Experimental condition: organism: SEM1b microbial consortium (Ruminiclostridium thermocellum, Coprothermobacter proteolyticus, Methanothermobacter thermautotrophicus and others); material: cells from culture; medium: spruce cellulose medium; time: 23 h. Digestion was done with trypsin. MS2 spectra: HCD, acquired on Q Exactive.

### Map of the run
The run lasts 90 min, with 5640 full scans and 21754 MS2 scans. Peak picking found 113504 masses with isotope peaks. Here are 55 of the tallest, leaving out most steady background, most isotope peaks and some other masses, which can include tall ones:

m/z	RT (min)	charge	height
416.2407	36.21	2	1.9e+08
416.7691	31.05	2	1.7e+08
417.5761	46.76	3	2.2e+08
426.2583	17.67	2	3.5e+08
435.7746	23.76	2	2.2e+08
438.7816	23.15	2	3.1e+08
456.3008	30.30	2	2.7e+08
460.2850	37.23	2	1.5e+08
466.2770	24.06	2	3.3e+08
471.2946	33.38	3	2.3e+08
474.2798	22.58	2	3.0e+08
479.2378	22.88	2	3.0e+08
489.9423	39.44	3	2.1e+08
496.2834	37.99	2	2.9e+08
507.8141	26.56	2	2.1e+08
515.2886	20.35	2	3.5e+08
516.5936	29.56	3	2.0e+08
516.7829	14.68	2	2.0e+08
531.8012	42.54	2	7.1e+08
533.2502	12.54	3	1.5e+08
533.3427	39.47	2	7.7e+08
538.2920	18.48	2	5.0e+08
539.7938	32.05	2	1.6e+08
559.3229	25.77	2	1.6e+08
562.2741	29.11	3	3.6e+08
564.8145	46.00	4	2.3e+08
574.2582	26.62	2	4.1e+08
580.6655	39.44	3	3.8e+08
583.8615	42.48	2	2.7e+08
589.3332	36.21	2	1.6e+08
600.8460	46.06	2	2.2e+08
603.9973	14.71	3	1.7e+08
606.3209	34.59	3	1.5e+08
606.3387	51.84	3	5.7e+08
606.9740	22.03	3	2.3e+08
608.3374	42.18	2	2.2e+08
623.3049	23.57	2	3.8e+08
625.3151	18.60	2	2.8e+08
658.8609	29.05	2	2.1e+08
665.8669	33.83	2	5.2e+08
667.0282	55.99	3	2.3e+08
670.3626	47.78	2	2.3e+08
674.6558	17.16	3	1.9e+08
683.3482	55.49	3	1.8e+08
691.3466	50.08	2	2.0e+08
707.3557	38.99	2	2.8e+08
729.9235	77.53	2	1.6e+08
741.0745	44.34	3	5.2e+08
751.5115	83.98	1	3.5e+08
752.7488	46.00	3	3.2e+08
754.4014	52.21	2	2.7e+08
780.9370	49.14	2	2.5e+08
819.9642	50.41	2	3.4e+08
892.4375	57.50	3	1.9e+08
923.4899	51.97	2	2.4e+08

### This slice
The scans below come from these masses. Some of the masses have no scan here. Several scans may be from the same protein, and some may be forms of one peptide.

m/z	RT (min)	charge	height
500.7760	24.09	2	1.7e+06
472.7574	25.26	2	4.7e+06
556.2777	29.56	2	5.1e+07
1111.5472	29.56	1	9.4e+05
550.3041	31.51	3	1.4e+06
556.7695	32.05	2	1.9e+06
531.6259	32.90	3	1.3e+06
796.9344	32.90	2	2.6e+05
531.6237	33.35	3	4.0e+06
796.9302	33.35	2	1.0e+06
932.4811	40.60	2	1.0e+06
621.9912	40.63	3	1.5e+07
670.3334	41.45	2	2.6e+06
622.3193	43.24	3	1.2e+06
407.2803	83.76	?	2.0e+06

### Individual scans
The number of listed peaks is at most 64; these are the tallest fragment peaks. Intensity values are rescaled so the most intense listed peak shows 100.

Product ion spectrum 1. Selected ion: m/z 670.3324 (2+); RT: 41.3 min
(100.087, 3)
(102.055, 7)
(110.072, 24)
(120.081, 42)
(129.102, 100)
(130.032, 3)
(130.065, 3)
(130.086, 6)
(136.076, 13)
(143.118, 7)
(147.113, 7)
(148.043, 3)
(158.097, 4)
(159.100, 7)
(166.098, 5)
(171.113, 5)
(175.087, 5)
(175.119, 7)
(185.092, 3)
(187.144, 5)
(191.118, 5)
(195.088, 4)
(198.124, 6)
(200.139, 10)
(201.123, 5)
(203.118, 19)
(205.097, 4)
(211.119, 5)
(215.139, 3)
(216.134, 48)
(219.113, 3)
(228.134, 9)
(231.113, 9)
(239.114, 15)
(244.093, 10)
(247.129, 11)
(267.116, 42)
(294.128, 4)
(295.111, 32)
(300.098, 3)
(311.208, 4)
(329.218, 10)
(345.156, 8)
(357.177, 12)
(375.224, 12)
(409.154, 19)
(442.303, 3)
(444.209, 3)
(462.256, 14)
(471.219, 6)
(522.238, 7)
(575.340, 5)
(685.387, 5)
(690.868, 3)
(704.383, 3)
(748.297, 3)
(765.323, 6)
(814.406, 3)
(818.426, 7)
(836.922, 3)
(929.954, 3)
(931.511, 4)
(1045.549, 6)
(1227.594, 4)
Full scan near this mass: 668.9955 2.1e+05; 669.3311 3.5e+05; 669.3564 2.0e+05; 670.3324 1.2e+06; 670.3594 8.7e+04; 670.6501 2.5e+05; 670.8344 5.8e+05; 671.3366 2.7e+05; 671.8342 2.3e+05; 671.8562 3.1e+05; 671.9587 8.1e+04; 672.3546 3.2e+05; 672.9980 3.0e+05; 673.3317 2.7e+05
Ion assignments: y2 +ID (247.129), y3 +K (375.224), y4 +S (462.256), y5 +I (575.340), y6 +E (704.383), y7 +N (818.426), y8 +L (931.511), y9 +N (1045.549), b2 +M[Oxidation]F (295.111), b3 +N (409.154), b4 +L (522.238), b6 +NE (765.323), b2-CH4SO (231.113), b3-CH4SO (345.156), b6-NH3 (748.297), b7-CH4SO (814.406), a2 (267.116), int. ISK-H2O (311.208), int. ISK (329.218), int. LNE (357.177), int. ISKI (442.303), int. NEIS (444.209), int. NLNE (471.219), imm. E (102.055), imm. F (120.081)
Best hit: M[Oxidation]FNLNEISKID (99%)
From: Serine hydroxymethyltransferase (glyA, A3DEB1, Acetivibrio thermocellus)

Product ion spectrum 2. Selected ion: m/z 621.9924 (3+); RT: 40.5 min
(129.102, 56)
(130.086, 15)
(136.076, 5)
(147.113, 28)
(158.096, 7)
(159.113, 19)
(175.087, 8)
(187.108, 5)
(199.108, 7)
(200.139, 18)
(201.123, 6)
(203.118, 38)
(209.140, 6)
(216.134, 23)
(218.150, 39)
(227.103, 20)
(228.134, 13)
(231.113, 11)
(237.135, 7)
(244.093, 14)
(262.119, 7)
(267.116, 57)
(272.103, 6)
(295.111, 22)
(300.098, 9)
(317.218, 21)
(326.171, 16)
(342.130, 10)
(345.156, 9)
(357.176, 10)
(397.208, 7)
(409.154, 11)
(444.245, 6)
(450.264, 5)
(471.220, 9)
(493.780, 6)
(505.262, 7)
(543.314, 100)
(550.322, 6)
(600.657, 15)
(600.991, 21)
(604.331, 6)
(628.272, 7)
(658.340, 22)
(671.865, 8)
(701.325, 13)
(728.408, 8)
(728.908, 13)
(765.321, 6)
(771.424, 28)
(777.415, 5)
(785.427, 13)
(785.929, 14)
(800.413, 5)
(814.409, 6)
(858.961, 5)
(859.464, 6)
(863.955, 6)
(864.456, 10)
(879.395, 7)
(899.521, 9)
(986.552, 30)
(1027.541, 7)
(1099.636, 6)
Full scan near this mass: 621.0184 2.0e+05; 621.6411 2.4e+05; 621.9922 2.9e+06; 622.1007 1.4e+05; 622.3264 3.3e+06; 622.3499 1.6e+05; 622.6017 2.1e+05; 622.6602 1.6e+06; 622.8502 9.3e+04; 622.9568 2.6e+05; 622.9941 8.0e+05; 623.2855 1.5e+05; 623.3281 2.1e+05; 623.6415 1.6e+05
Compared with scan 1, this peptide measures about 524.31 Da heavier. The peaks in common include that scan's b2, b3 and b6. Shifted by that mass: that scan's y2 to 771.424 (y7 here), y3 to 899.521 (y8 here), y4 to 986.552 (y9 here), y5 to 1099.636 (y10 here).
Ion assignments: y1 +K (147.113), y2 +A (218.150), y3 +V (317.218), y3^2 (159.113), y5 +PE (543.314), y6 +D (658.340), y7 +I (771.424), y8 +K (899.521), y8^2 (450.264), y9 +S (986.552), y9^2 (493.780), y10 +I (1099.636), y10^2 (550.322), y12^2 +NE (671.865), y13^2 +L (728.408), y14^2 +N (785.427), y15^2 +F (858.961), b2 +M[Oxidation]F (295.111), b3 +N (409.154), b6 +LNE (765.321), y1-H2O (129.102), y1-NH3 (130.086), y2-H2O (200.139), y2-NH3 (201.123), b2-CH4SO (231.113), b3-CH4SO (345.156), b6-CH4SO (701.325), b7-CH4SO (814.409), a2 (267.116), prec-CH4SO^3 (600.657), int. PE-CO (199.108), int. SK (216.134), int. PE (227.103), int. NL (228.134), int. NE (244.093), int. FN (262.119), int. IDP (326.171), int. DPE (342.130), int. LNE (357.176), int. PEVA (397.208), int. SKID (444.245), int. NLNE (471.220), prec-CH4SO^3 iso1 (600.991), y13^2 iso1 (728.908), y14^2 iso1 (785.929), y15^2 iso1 (859.464)
Best hit: M[Oxidation]FNLNEISKIDPEVAK (99%)
From: Serine hydroxymethyltransferase (glyA, A3DEB1, Acetivibrio thermocellus)

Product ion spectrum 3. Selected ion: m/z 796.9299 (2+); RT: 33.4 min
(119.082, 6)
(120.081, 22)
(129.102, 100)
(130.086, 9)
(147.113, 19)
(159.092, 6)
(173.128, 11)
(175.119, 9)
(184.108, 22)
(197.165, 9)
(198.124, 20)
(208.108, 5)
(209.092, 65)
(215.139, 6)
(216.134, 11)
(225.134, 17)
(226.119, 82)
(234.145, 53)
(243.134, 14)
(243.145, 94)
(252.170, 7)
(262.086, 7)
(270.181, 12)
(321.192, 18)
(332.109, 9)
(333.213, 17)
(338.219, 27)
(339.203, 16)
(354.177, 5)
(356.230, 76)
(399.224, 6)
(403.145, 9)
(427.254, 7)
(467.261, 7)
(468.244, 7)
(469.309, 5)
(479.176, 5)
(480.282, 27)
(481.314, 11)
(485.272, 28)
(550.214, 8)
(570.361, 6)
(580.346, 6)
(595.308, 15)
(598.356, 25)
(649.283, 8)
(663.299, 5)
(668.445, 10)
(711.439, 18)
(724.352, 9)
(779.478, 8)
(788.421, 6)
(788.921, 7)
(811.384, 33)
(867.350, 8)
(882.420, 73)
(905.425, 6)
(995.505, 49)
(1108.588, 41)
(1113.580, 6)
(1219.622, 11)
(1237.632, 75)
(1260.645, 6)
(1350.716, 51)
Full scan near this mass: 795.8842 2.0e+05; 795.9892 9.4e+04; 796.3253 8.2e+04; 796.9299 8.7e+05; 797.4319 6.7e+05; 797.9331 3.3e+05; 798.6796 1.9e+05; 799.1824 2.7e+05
Ion assignments: y1 +K (147.113), y2 +S (234.145), y3 +V (333.213), y4 +F (480.282), y5 +N[Deamidated] (595.308), y6 +E (724.352), y7 +S (811.384), y8 +A (882.420), y9 +I (995.505), y10 +L (1108.588), y11 +E (1237.632), y12 +I (1350.716), b2 +NK (243.145), b3 +I (356.230), b4 +E (485.272), b5 +L (598.356), b6 +I (711.439), b10 (1113.580), b11 +F (1260.645), y1-H2O (129.102), y1-NH3 (130.086), y2-H2O (216.134), y11-H2O (1219.622), b2-H2O (225.134), b2-NH3 (226.119), b3-H2O (338.219), b3-NH3 (339.203), b4-H2O (467.261), b4-NH3 (468.244), b5-H2O (580.346), a5 (570.361), prec-NH3^2 (788.421), int. IE-CO (215.139), int. IE (243.134), int. SEN[Deamidated] (332.109), int. ASEN[Deamidated] (403.145), int. ELIA (427.254), int. SEN[Deamidated]F (479.176), imm. F (120.081), prec-NH3^2 iso1 (788.921)
Best hit: NKIELIASEN[Deamidated]FVSK (99%)
From: Serine hydroxymethyltransferase (glyA, A3DEB1, Acetivibrio thermocellus)

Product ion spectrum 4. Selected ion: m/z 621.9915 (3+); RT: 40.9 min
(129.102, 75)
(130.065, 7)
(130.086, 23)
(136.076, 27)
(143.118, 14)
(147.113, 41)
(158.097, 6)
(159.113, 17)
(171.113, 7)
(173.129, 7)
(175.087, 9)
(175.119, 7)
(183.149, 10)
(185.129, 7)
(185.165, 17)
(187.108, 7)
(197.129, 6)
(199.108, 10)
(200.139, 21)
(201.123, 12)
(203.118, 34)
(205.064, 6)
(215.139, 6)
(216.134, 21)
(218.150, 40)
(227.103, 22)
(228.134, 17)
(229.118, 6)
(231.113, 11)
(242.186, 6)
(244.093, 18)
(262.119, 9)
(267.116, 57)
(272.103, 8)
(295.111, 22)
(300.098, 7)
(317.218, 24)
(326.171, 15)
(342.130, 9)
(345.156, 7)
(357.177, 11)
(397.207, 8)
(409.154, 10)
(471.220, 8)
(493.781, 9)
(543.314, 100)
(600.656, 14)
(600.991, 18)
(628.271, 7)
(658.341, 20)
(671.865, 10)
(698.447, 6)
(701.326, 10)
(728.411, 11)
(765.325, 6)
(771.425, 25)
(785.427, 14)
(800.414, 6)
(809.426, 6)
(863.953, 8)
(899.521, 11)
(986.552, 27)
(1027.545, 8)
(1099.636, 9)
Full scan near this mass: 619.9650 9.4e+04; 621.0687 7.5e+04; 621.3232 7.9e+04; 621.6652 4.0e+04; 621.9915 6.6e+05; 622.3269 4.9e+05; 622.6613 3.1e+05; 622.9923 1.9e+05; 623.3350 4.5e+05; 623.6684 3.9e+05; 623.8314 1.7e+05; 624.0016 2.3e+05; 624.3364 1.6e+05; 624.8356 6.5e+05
The same precursor as scan 2 and at about the same time. The peaks in common include that scan's y7, y8, y9, y9^2, y10, y12^2, y13^2 and y14^2.
Ion assignments: y1 +K (147.113), y2 +A (218.150), y3 +V (317.218), y3^2 (159.113), y5 +PE (543.314), y6 +D (658.341), y7 +I (771.425), y8 +K (899.521), y9 +S (986.552), y9^2 (493.781), y10 +I (1099.636), y12^2 +NE (671.865), y13^2 +L (728.411), y14^2 +N (785.427), b2 +M[Oxidation]F (295.111), b3 +N (409.154), b6 +LNE (765.325), y1-H2O (129.102), y1-NH3 (130.086), y2-H2O (200.139), y2-NH3 (201.123), b2-CH4SO (231.113), b3-CH4SO (345.156), b6-CH4SO (701.326), a2 (267.116), prec-CH4SO^3 (600.656), int. VA-CO (143.118), int. VA (171.113), int. PE-CO (199.108), int. SK (216.134), int. PE (227.103), int. NL (228.134), int. ID (229.118), int. KI (242.186), int. NE (244.093), int. FN (262.119), int. IDP (326.171), int. DPE (342.130), int. LNE (357.177), int. PEVA (397.207), int. NLNE (471.220), prec-CH4SO^3 iso1 (600.991)
Best hit: M[Oxidation]FNLNEISKIDPEVAK (99%)
From: Serine hydroxymethyltransferase (glyA, A3DEB1, Acetivibrio thermocellus)

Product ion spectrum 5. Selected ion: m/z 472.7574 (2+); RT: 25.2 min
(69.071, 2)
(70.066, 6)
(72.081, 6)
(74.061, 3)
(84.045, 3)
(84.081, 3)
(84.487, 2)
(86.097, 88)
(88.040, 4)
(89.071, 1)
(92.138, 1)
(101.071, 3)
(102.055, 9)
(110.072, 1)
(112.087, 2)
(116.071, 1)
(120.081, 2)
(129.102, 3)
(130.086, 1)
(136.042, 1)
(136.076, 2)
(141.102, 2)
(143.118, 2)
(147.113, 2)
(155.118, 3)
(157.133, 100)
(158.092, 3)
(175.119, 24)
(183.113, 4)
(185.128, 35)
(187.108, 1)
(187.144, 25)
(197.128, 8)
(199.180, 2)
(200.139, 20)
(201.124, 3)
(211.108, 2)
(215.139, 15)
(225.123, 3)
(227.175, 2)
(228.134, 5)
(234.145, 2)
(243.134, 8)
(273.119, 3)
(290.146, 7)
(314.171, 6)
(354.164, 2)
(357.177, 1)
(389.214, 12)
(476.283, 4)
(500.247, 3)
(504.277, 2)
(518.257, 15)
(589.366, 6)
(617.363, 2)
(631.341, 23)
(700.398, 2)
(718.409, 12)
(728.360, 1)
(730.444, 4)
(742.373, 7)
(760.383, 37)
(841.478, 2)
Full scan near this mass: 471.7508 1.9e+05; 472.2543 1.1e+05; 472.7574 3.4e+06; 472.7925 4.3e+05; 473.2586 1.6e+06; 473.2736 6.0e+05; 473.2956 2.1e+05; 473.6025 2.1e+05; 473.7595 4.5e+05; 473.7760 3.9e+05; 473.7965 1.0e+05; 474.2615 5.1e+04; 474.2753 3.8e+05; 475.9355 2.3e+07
Ion assignments: y1 +R (175.119), y2 +N[Deamidated] (290.146), y3 +V (389.214), y4 +E (518.257), y5 +L (631.341), y6 +E (760.383), b2 +AI (185.128), b3 +E (314.171), y1-NH3 (158.092), y2-NH3 (273.119), y4-H2O (500.247), y6-H2O (742.373), a2 (157.133), int. IE-CO (215.139), int. IE-H2O (225.123), int. IE (243.134), imm. V (72.081), imm. E-H2O (84.045), imm. L/I (86.097), imm. E (102.055), imm. R-NH3 (112.087)
Best hit: AIELEVN[Deamidated]R (99%)
From: Serine hydroxymethyltransferase (glyA, A3DEB1, Acetivibrio thermocellus)

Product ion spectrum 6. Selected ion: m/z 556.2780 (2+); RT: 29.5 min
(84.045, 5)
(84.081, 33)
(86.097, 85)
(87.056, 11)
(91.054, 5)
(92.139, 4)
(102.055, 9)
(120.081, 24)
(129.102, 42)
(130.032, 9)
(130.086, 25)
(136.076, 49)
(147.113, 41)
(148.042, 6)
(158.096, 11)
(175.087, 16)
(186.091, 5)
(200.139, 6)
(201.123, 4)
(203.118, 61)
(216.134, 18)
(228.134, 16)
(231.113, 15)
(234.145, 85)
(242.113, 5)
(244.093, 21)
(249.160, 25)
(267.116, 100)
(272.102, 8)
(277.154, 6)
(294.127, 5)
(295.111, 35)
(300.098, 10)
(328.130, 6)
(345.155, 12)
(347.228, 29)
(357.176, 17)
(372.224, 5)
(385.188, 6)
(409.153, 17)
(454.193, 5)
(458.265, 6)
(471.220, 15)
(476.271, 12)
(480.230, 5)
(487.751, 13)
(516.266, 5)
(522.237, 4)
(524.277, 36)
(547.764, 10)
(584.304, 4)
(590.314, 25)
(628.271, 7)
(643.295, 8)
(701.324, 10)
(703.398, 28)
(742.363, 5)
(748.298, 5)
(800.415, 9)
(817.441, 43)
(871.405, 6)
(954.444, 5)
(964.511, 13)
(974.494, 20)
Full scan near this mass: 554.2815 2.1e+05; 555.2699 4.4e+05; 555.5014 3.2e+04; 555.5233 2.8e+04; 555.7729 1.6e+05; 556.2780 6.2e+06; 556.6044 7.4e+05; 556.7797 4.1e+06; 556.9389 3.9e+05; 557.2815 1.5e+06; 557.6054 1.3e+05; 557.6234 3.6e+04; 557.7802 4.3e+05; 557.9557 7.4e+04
Against scan 1, this peptide measures about 228.11 Da lighter. Recurring here: that scan's b2, b3 and b4. Shifted by that mass: scan 1's y3 to 147.113 (y1 here), y4 to 234.145 (y2 here), y5 to 347.228 (y3 here), y6 to 476.271 (y4 here), y7 to 590.314 (y5 here).
Ion assignments: y1 +K (147.113), y2 +S (234.145), y3 +I (347.228), y4 +E (476.271), y5 +N (590.314), y6 +L (703.398), y7 +N (817.441), y8 +F (964.511), b2 +M[Oxidation]F (295.111), b3 +N (409.153), b4 +L (522.237), y1-H2O (129.102), y1-NH3 (130.086), y2-H2O (216.134), y4-H2O (458.265), y7-NH3 (800.415), b2-CH4SO (231.113), b3-CH4SO (345.155), b6-CH4SO (701.324), b6-NH3 (748.298), a2 (267.116), prec-CH4SO^2 (524.277), prec-NH3^2 (547.764), int. NL-CO (200.139), int. IS (201.123), int. NL (228.134), int. NE (244.093), int. LNE (357.176), int. NLNE (471.220), imm. E-H2O (84.045), imm. K-NH3 (84.081), imm. L/I (86.097), imm. N (87.056), imm. E (102.055), imm. F (120.081)
Best hit: M[Oxidation]FNLNEISK (99%)
From: Serine hydroxymethyltransferase (glyA, A3DEB1, Acetivibrio thermocellus)

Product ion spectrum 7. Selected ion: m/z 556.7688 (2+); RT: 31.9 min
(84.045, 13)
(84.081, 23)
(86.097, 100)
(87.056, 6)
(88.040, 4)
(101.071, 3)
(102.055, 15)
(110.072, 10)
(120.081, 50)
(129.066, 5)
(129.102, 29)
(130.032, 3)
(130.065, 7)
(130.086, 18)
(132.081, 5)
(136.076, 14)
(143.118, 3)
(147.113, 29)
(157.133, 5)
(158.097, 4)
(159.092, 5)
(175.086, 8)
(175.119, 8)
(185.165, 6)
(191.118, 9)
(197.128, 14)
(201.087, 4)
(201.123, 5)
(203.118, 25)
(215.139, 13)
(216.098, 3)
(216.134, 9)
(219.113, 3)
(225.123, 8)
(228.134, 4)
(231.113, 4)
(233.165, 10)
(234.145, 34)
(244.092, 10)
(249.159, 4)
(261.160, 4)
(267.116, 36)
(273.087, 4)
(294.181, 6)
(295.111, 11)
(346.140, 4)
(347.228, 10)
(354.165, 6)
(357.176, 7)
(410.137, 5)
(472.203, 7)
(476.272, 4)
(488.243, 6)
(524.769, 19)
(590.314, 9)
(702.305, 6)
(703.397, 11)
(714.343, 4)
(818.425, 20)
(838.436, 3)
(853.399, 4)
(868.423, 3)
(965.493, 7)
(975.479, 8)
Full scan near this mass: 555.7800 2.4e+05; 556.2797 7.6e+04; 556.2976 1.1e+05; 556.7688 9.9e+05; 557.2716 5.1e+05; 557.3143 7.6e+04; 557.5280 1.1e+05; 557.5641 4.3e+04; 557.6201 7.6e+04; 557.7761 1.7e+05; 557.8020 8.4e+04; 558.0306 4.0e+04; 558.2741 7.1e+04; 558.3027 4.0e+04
Compared with scan 6, the neutral mass is about 0.98 Da heavier. Shared peaks include scan 6's b2, y1, y2, y3, y4, y5 and y6. Shifted by that mass: that scan's b3 to 410.137, y7 to 818.425, y8 to 965.493.
Ion assignments: y1 +K (147.113), y2 +S (234.145), y3 +I (347.228), y4 +E (476.272), y5 +N (590.314), y6 +L (703.397), y7 +N[Deamidated] (818.425), y8 +F (965.493), b2 +M[Oxidation]F (295.111), b3 +N[Deamidated] (410.137), y1-H2O (129.102), y1-NH3 (130.086), y2-H2O (216.134), b2-CH4SO (231.113), b3-CH4SO (346.140), b6-CH4SO (702.305), a2 (267.116), prec-CH4SO^2 (524.769), int. IS (201.123), int. NE-CO (216.098), int. LN (228.134), int. NE (244.092), int. LNE (357.176), int. N[Deamidated]LNE (472.203), imm. E-H2O (84.045), imm. K-NH3 (84.081), imm. L/I (86.097), imm. N (87.056), imm. E (102.055), imm. F (120.081)
Best hit: M[Oxidation]FN[Deamidated]LNEISK (99%)
From: Serine hydroxymethyltransferase (glyA, A3DEB1, Acetivibrio thermocellus)

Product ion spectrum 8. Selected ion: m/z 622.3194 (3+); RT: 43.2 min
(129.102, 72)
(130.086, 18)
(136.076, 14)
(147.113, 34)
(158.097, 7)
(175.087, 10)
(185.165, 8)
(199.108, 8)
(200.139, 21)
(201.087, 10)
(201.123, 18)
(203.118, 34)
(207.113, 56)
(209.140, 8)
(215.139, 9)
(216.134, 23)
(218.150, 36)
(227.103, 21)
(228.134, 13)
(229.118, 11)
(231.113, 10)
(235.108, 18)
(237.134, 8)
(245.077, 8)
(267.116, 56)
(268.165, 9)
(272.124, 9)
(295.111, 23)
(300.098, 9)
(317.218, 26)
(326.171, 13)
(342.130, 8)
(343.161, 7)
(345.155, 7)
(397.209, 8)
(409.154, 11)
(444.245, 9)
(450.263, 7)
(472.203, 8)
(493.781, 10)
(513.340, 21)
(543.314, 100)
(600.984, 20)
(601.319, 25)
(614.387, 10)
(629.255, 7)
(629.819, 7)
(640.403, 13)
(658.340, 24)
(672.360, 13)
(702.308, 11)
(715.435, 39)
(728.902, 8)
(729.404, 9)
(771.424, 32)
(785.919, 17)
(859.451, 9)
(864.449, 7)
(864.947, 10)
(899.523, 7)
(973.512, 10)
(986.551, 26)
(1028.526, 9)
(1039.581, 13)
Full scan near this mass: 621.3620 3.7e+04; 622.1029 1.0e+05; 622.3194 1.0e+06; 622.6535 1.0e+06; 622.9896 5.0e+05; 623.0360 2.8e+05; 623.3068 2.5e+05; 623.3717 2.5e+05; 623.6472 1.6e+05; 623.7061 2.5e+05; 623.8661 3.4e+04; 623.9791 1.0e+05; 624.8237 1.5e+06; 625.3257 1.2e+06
Compared with scan 2, the neutral mass is about 0.98 Da heavier. Shared peaks include scan 2's y3, y5, y6, y7, y8, y8^2, y9 and y9^2. Moved by the same mass, divided by the ion's charge: scan 2's y12^2 to 672.360, y13^2 to 728.902, y14^2 to 785.919, y15^2 to 859.451.
Ion assignments: y1 +K (147.113), y2 +A (218.150), y3 +V (317.218), y5 +PE (543.314), y6 +D (658.340), y7 +I (771.424), y8 +K (899.523), y8^2 (450.263), y9 +S (986.551), y9^2 (493.781), y12^2 +N[Deamidated]EI (672.360), y13^2 +L (728.902), y14^2 +N (785.919), y15^2 +F (859.451), b2 +M[Oxidation]F (295.111), b3 +N (409.154), y1-H2O (129.102), y1-NH3 (130.086), y2-H2O (200.139), y2-NH3 (201.123), b2-CH4SO (231.113), b3-CH4SO (345.155), b6-CH4SO (702.308), a2 (267.116), prec-CH4SO^3 (600.984), int. PE-CO (199.108), int. SK (216.134), int. PE (227.103), int. NL (228.134), int. LN[Deamidated] (229.118), int. N[Deamidated]E (245.077), int. IDP (326.171), int. DPE (342.130), int. NLN[Deamidated] (343.161), int. PEVA (397.209), int. SKID (444.245), int. NLN[Deamidated]E (472.203), prec-CH4SO^3 iso1 (601.319), y13^2 iso1 (729.404)
Best hit: M[Oxidation]FNLN[Deamidated]EISKIDPEVAK (95%)
From: Serine hydroxymethyltransferase (glyA, A3DEB1, Acetivibrio thermocellus)

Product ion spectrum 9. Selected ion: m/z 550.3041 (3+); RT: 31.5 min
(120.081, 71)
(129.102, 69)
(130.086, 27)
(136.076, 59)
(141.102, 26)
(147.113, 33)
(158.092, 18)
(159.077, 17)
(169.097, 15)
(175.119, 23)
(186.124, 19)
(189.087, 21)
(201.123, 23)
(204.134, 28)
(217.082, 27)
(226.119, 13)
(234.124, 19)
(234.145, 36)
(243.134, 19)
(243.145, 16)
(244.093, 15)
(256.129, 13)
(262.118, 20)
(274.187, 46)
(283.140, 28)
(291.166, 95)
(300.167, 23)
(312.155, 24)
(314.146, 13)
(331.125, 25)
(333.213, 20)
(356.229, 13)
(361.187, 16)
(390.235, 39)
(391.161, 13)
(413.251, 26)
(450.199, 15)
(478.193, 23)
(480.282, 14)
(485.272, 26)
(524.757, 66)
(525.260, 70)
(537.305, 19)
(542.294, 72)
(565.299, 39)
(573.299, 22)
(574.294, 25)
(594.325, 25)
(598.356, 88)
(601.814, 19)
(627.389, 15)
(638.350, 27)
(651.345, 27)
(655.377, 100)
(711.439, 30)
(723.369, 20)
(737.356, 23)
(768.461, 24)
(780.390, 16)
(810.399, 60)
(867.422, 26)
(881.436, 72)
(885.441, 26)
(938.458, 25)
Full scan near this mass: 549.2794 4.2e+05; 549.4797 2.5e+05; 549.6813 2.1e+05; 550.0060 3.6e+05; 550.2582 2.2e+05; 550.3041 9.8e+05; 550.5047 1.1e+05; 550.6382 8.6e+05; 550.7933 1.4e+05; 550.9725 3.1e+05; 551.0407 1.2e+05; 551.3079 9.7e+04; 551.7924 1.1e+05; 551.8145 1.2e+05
Ion assignments: y1 +K (147.113), y2 +S (234.145), y3 +V (333.213), y4 +F (480.282), y5 +N (594.325), y6 +E (723.369), y7 +S (810.399), y8 +A (881.436), b2 +[Carbamidomethyl]-NK (300.167), b3 +I (413.251), b4 +E (542.294), b5 +L (655.377), b6 +I (768.461), y1-H2O (129.102), y1-NH3 (130.086), b2-NH3 (283.140), b5-NH3 (638.350), int. SEN (331.125), int. NFV (361.187), int. ENF (391.161), int. SENF (478.193), imm. F (120.081)
Best hit: [Carbamidomethyl]-NKIELIASENFVSK (50%) / NK[Carbamidomethyl]IELIASENFVSK (25%)
From: Serine hydroxymethyltransferase (glyA, A3DEB1, Acetivibrio thermocellus), if the peptide is right

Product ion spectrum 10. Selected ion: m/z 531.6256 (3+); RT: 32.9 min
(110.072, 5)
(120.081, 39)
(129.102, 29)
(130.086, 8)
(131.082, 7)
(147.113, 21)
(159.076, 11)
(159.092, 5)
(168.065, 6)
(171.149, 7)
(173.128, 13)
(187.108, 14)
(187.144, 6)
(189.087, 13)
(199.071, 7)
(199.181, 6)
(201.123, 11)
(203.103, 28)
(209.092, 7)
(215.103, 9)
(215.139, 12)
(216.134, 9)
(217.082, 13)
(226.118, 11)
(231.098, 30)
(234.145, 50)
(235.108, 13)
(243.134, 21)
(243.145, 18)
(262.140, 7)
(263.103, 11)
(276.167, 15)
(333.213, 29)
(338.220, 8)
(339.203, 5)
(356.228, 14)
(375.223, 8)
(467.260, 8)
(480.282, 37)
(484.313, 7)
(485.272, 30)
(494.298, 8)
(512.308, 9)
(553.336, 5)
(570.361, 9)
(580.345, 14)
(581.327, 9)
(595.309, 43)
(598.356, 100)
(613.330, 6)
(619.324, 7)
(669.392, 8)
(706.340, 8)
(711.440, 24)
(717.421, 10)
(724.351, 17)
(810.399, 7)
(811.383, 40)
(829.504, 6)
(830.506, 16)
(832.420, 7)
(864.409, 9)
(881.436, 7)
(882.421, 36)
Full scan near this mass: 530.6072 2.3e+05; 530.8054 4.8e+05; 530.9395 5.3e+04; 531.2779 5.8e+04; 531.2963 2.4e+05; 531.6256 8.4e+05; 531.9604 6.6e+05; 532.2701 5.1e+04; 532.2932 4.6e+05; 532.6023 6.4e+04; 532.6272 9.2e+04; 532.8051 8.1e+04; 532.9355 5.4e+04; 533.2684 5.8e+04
The same neutral mass as scan 3, in a different charge state. The peaks in common include scan 3's y1, y2, y3, y4, y5, y6, y7 and y8.
Ion assignments: y1 +K (147.113), y2 +S (234.145), y3 +V (333.213), y4 +F (480.282), y5 +N[Deamidated] (595.309), y6 +E (724.351), y7 +S (811.383), y8 +A (882.421), y11^2 +ELI (619.324), b2 +NK (243.145), b3 +I (356.228), b4 +E (485.272), b5 +L (598.356), b6 +I (711.440), y1-H2O (129.102), y1-NH3 (130.086), y2-H2O (216.134), y6-H2O (706.340), y8-H2O (864.409), b2-NH3 (226.118), b3-H2O (338.220), b3-NH3 (339.203), b4-H2O (467.260), b5-H2O (580.345), b5-NH3 (581.327), a5 (570.361), int. AS-CO (131.082), int. AS (159.076), int. VS (187.108), int. SE-CO (189.087), int. SE-H2O (199.071), int. IE-CO (215.139), int. SE (217.082), int. N[Deamidated]F-CO (235.108), int. IE (243.134), int. N[Deamidated]F (263.103), int. KIEL (484.313), imm. F (120.081)
Best hit: NKIELIASEN[Deamidated]FVSK (99%)
From: Serine hydroxymethyltransferase (glyA, A3DEB1, Acetivibrio thermocellus)

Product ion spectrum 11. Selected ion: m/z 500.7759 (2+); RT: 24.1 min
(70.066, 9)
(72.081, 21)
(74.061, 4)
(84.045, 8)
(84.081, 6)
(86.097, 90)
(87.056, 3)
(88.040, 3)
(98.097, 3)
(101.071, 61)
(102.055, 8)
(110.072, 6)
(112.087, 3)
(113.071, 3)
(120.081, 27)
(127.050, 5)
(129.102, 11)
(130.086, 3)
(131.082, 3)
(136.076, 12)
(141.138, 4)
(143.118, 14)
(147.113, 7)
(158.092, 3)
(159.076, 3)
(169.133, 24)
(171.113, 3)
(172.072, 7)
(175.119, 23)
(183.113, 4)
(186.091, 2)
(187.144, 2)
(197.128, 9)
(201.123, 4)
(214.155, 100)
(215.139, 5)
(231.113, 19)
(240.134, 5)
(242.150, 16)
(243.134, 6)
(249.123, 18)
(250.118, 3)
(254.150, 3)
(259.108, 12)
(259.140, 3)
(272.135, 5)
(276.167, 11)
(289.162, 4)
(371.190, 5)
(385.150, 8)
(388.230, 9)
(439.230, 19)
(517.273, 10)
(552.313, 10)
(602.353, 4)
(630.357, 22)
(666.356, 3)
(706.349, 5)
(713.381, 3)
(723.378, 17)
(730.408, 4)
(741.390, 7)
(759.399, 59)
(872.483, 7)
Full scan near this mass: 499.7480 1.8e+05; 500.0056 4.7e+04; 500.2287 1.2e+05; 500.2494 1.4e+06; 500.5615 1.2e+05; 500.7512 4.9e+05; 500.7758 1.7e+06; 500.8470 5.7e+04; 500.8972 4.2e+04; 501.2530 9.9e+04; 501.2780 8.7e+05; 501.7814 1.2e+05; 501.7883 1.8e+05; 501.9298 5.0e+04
Ion assignments: y1 +R (175.119), y2 +N (289.162), y3 +V (388.230), y4 +E (517.273), y4^2 (259.140), y5 +L (630.357), y6 +E (759.399), y7 +I (872.483), b2 +[Carbamidomethyl]-AI (242.150), b3 +E (371.190), y1-NH3 (158.092), y2-NH3 (272.135), y6-H2O (741.390), a1 (101.071), a2 (214.155), int. IE-CO (215.139), int. IE (243.134), imm. V (72.081), imm. E-H2O (84.045), imm. L/I (86.097), imm. N (87.056), imm. E (102.055), imm. R-NH3 (112.087)
Best hit: [Carbamidomethyl]-AIELEVNR (85%)
From: Serine hydroxymethyltransferase (glyA, A3DEB1, Acetivibrio thermocellus)

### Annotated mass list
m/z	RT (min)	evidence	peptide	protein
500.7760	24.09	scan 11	[Carbamidomethyl]-AIELEVNR	glyA
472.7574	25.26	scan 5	AIELEVN[Deamidated]R	glyA
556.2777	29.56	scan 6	M[Oxidation]FNLNEISK	glyA
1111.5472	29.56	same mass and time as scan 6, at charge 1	M[Oxidation]FNLNEISK	glyA
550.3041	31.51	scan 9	[Carbamidomethyl]-NKIELIASENFVSK (only a guess)	glyA, if the peptide is right
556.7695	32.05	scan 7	M[Oxidation]FN[Deamidated]LNEISK	glyA
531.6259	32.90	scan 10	NKIELIASEN[Deamidated]FVSK	glyA
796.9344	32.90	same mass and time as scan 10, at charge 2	NKIELIASEN[Deamidated]FVSK	glyA
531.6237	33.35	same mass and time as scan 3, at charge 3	NKIELIASEN[Deamidated]FVSK	glyA
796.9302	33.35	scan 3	NKIELIASEN[Deamidated]FVSK	glyA
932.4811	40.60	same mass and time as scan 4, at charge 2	M[Oxidation]FNLNEISKIDPEVAK	glyA
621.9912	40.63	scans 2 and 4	M[Oxidation]FNLNEISKIDPEVAK	glyA
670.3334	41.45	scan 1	M[Oxidation]FNLNEISKID	glyA
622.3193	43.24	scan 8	M[Oxidation]FNLN[Deamidated]EISKIDPEVAK	glyA
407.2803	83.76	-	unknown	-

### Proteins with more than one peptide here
- Scans 1, 2, 3, 4, 5, 6, 7, 8, 10 and 11: 5 peptides of Serine hydroxymethyltransferase (glyA, A3DEB1, Acetivibrio thermocellus). These scans cover residues 1-24 and 27-40 of its 412 residues. Scan 9 may belong here too.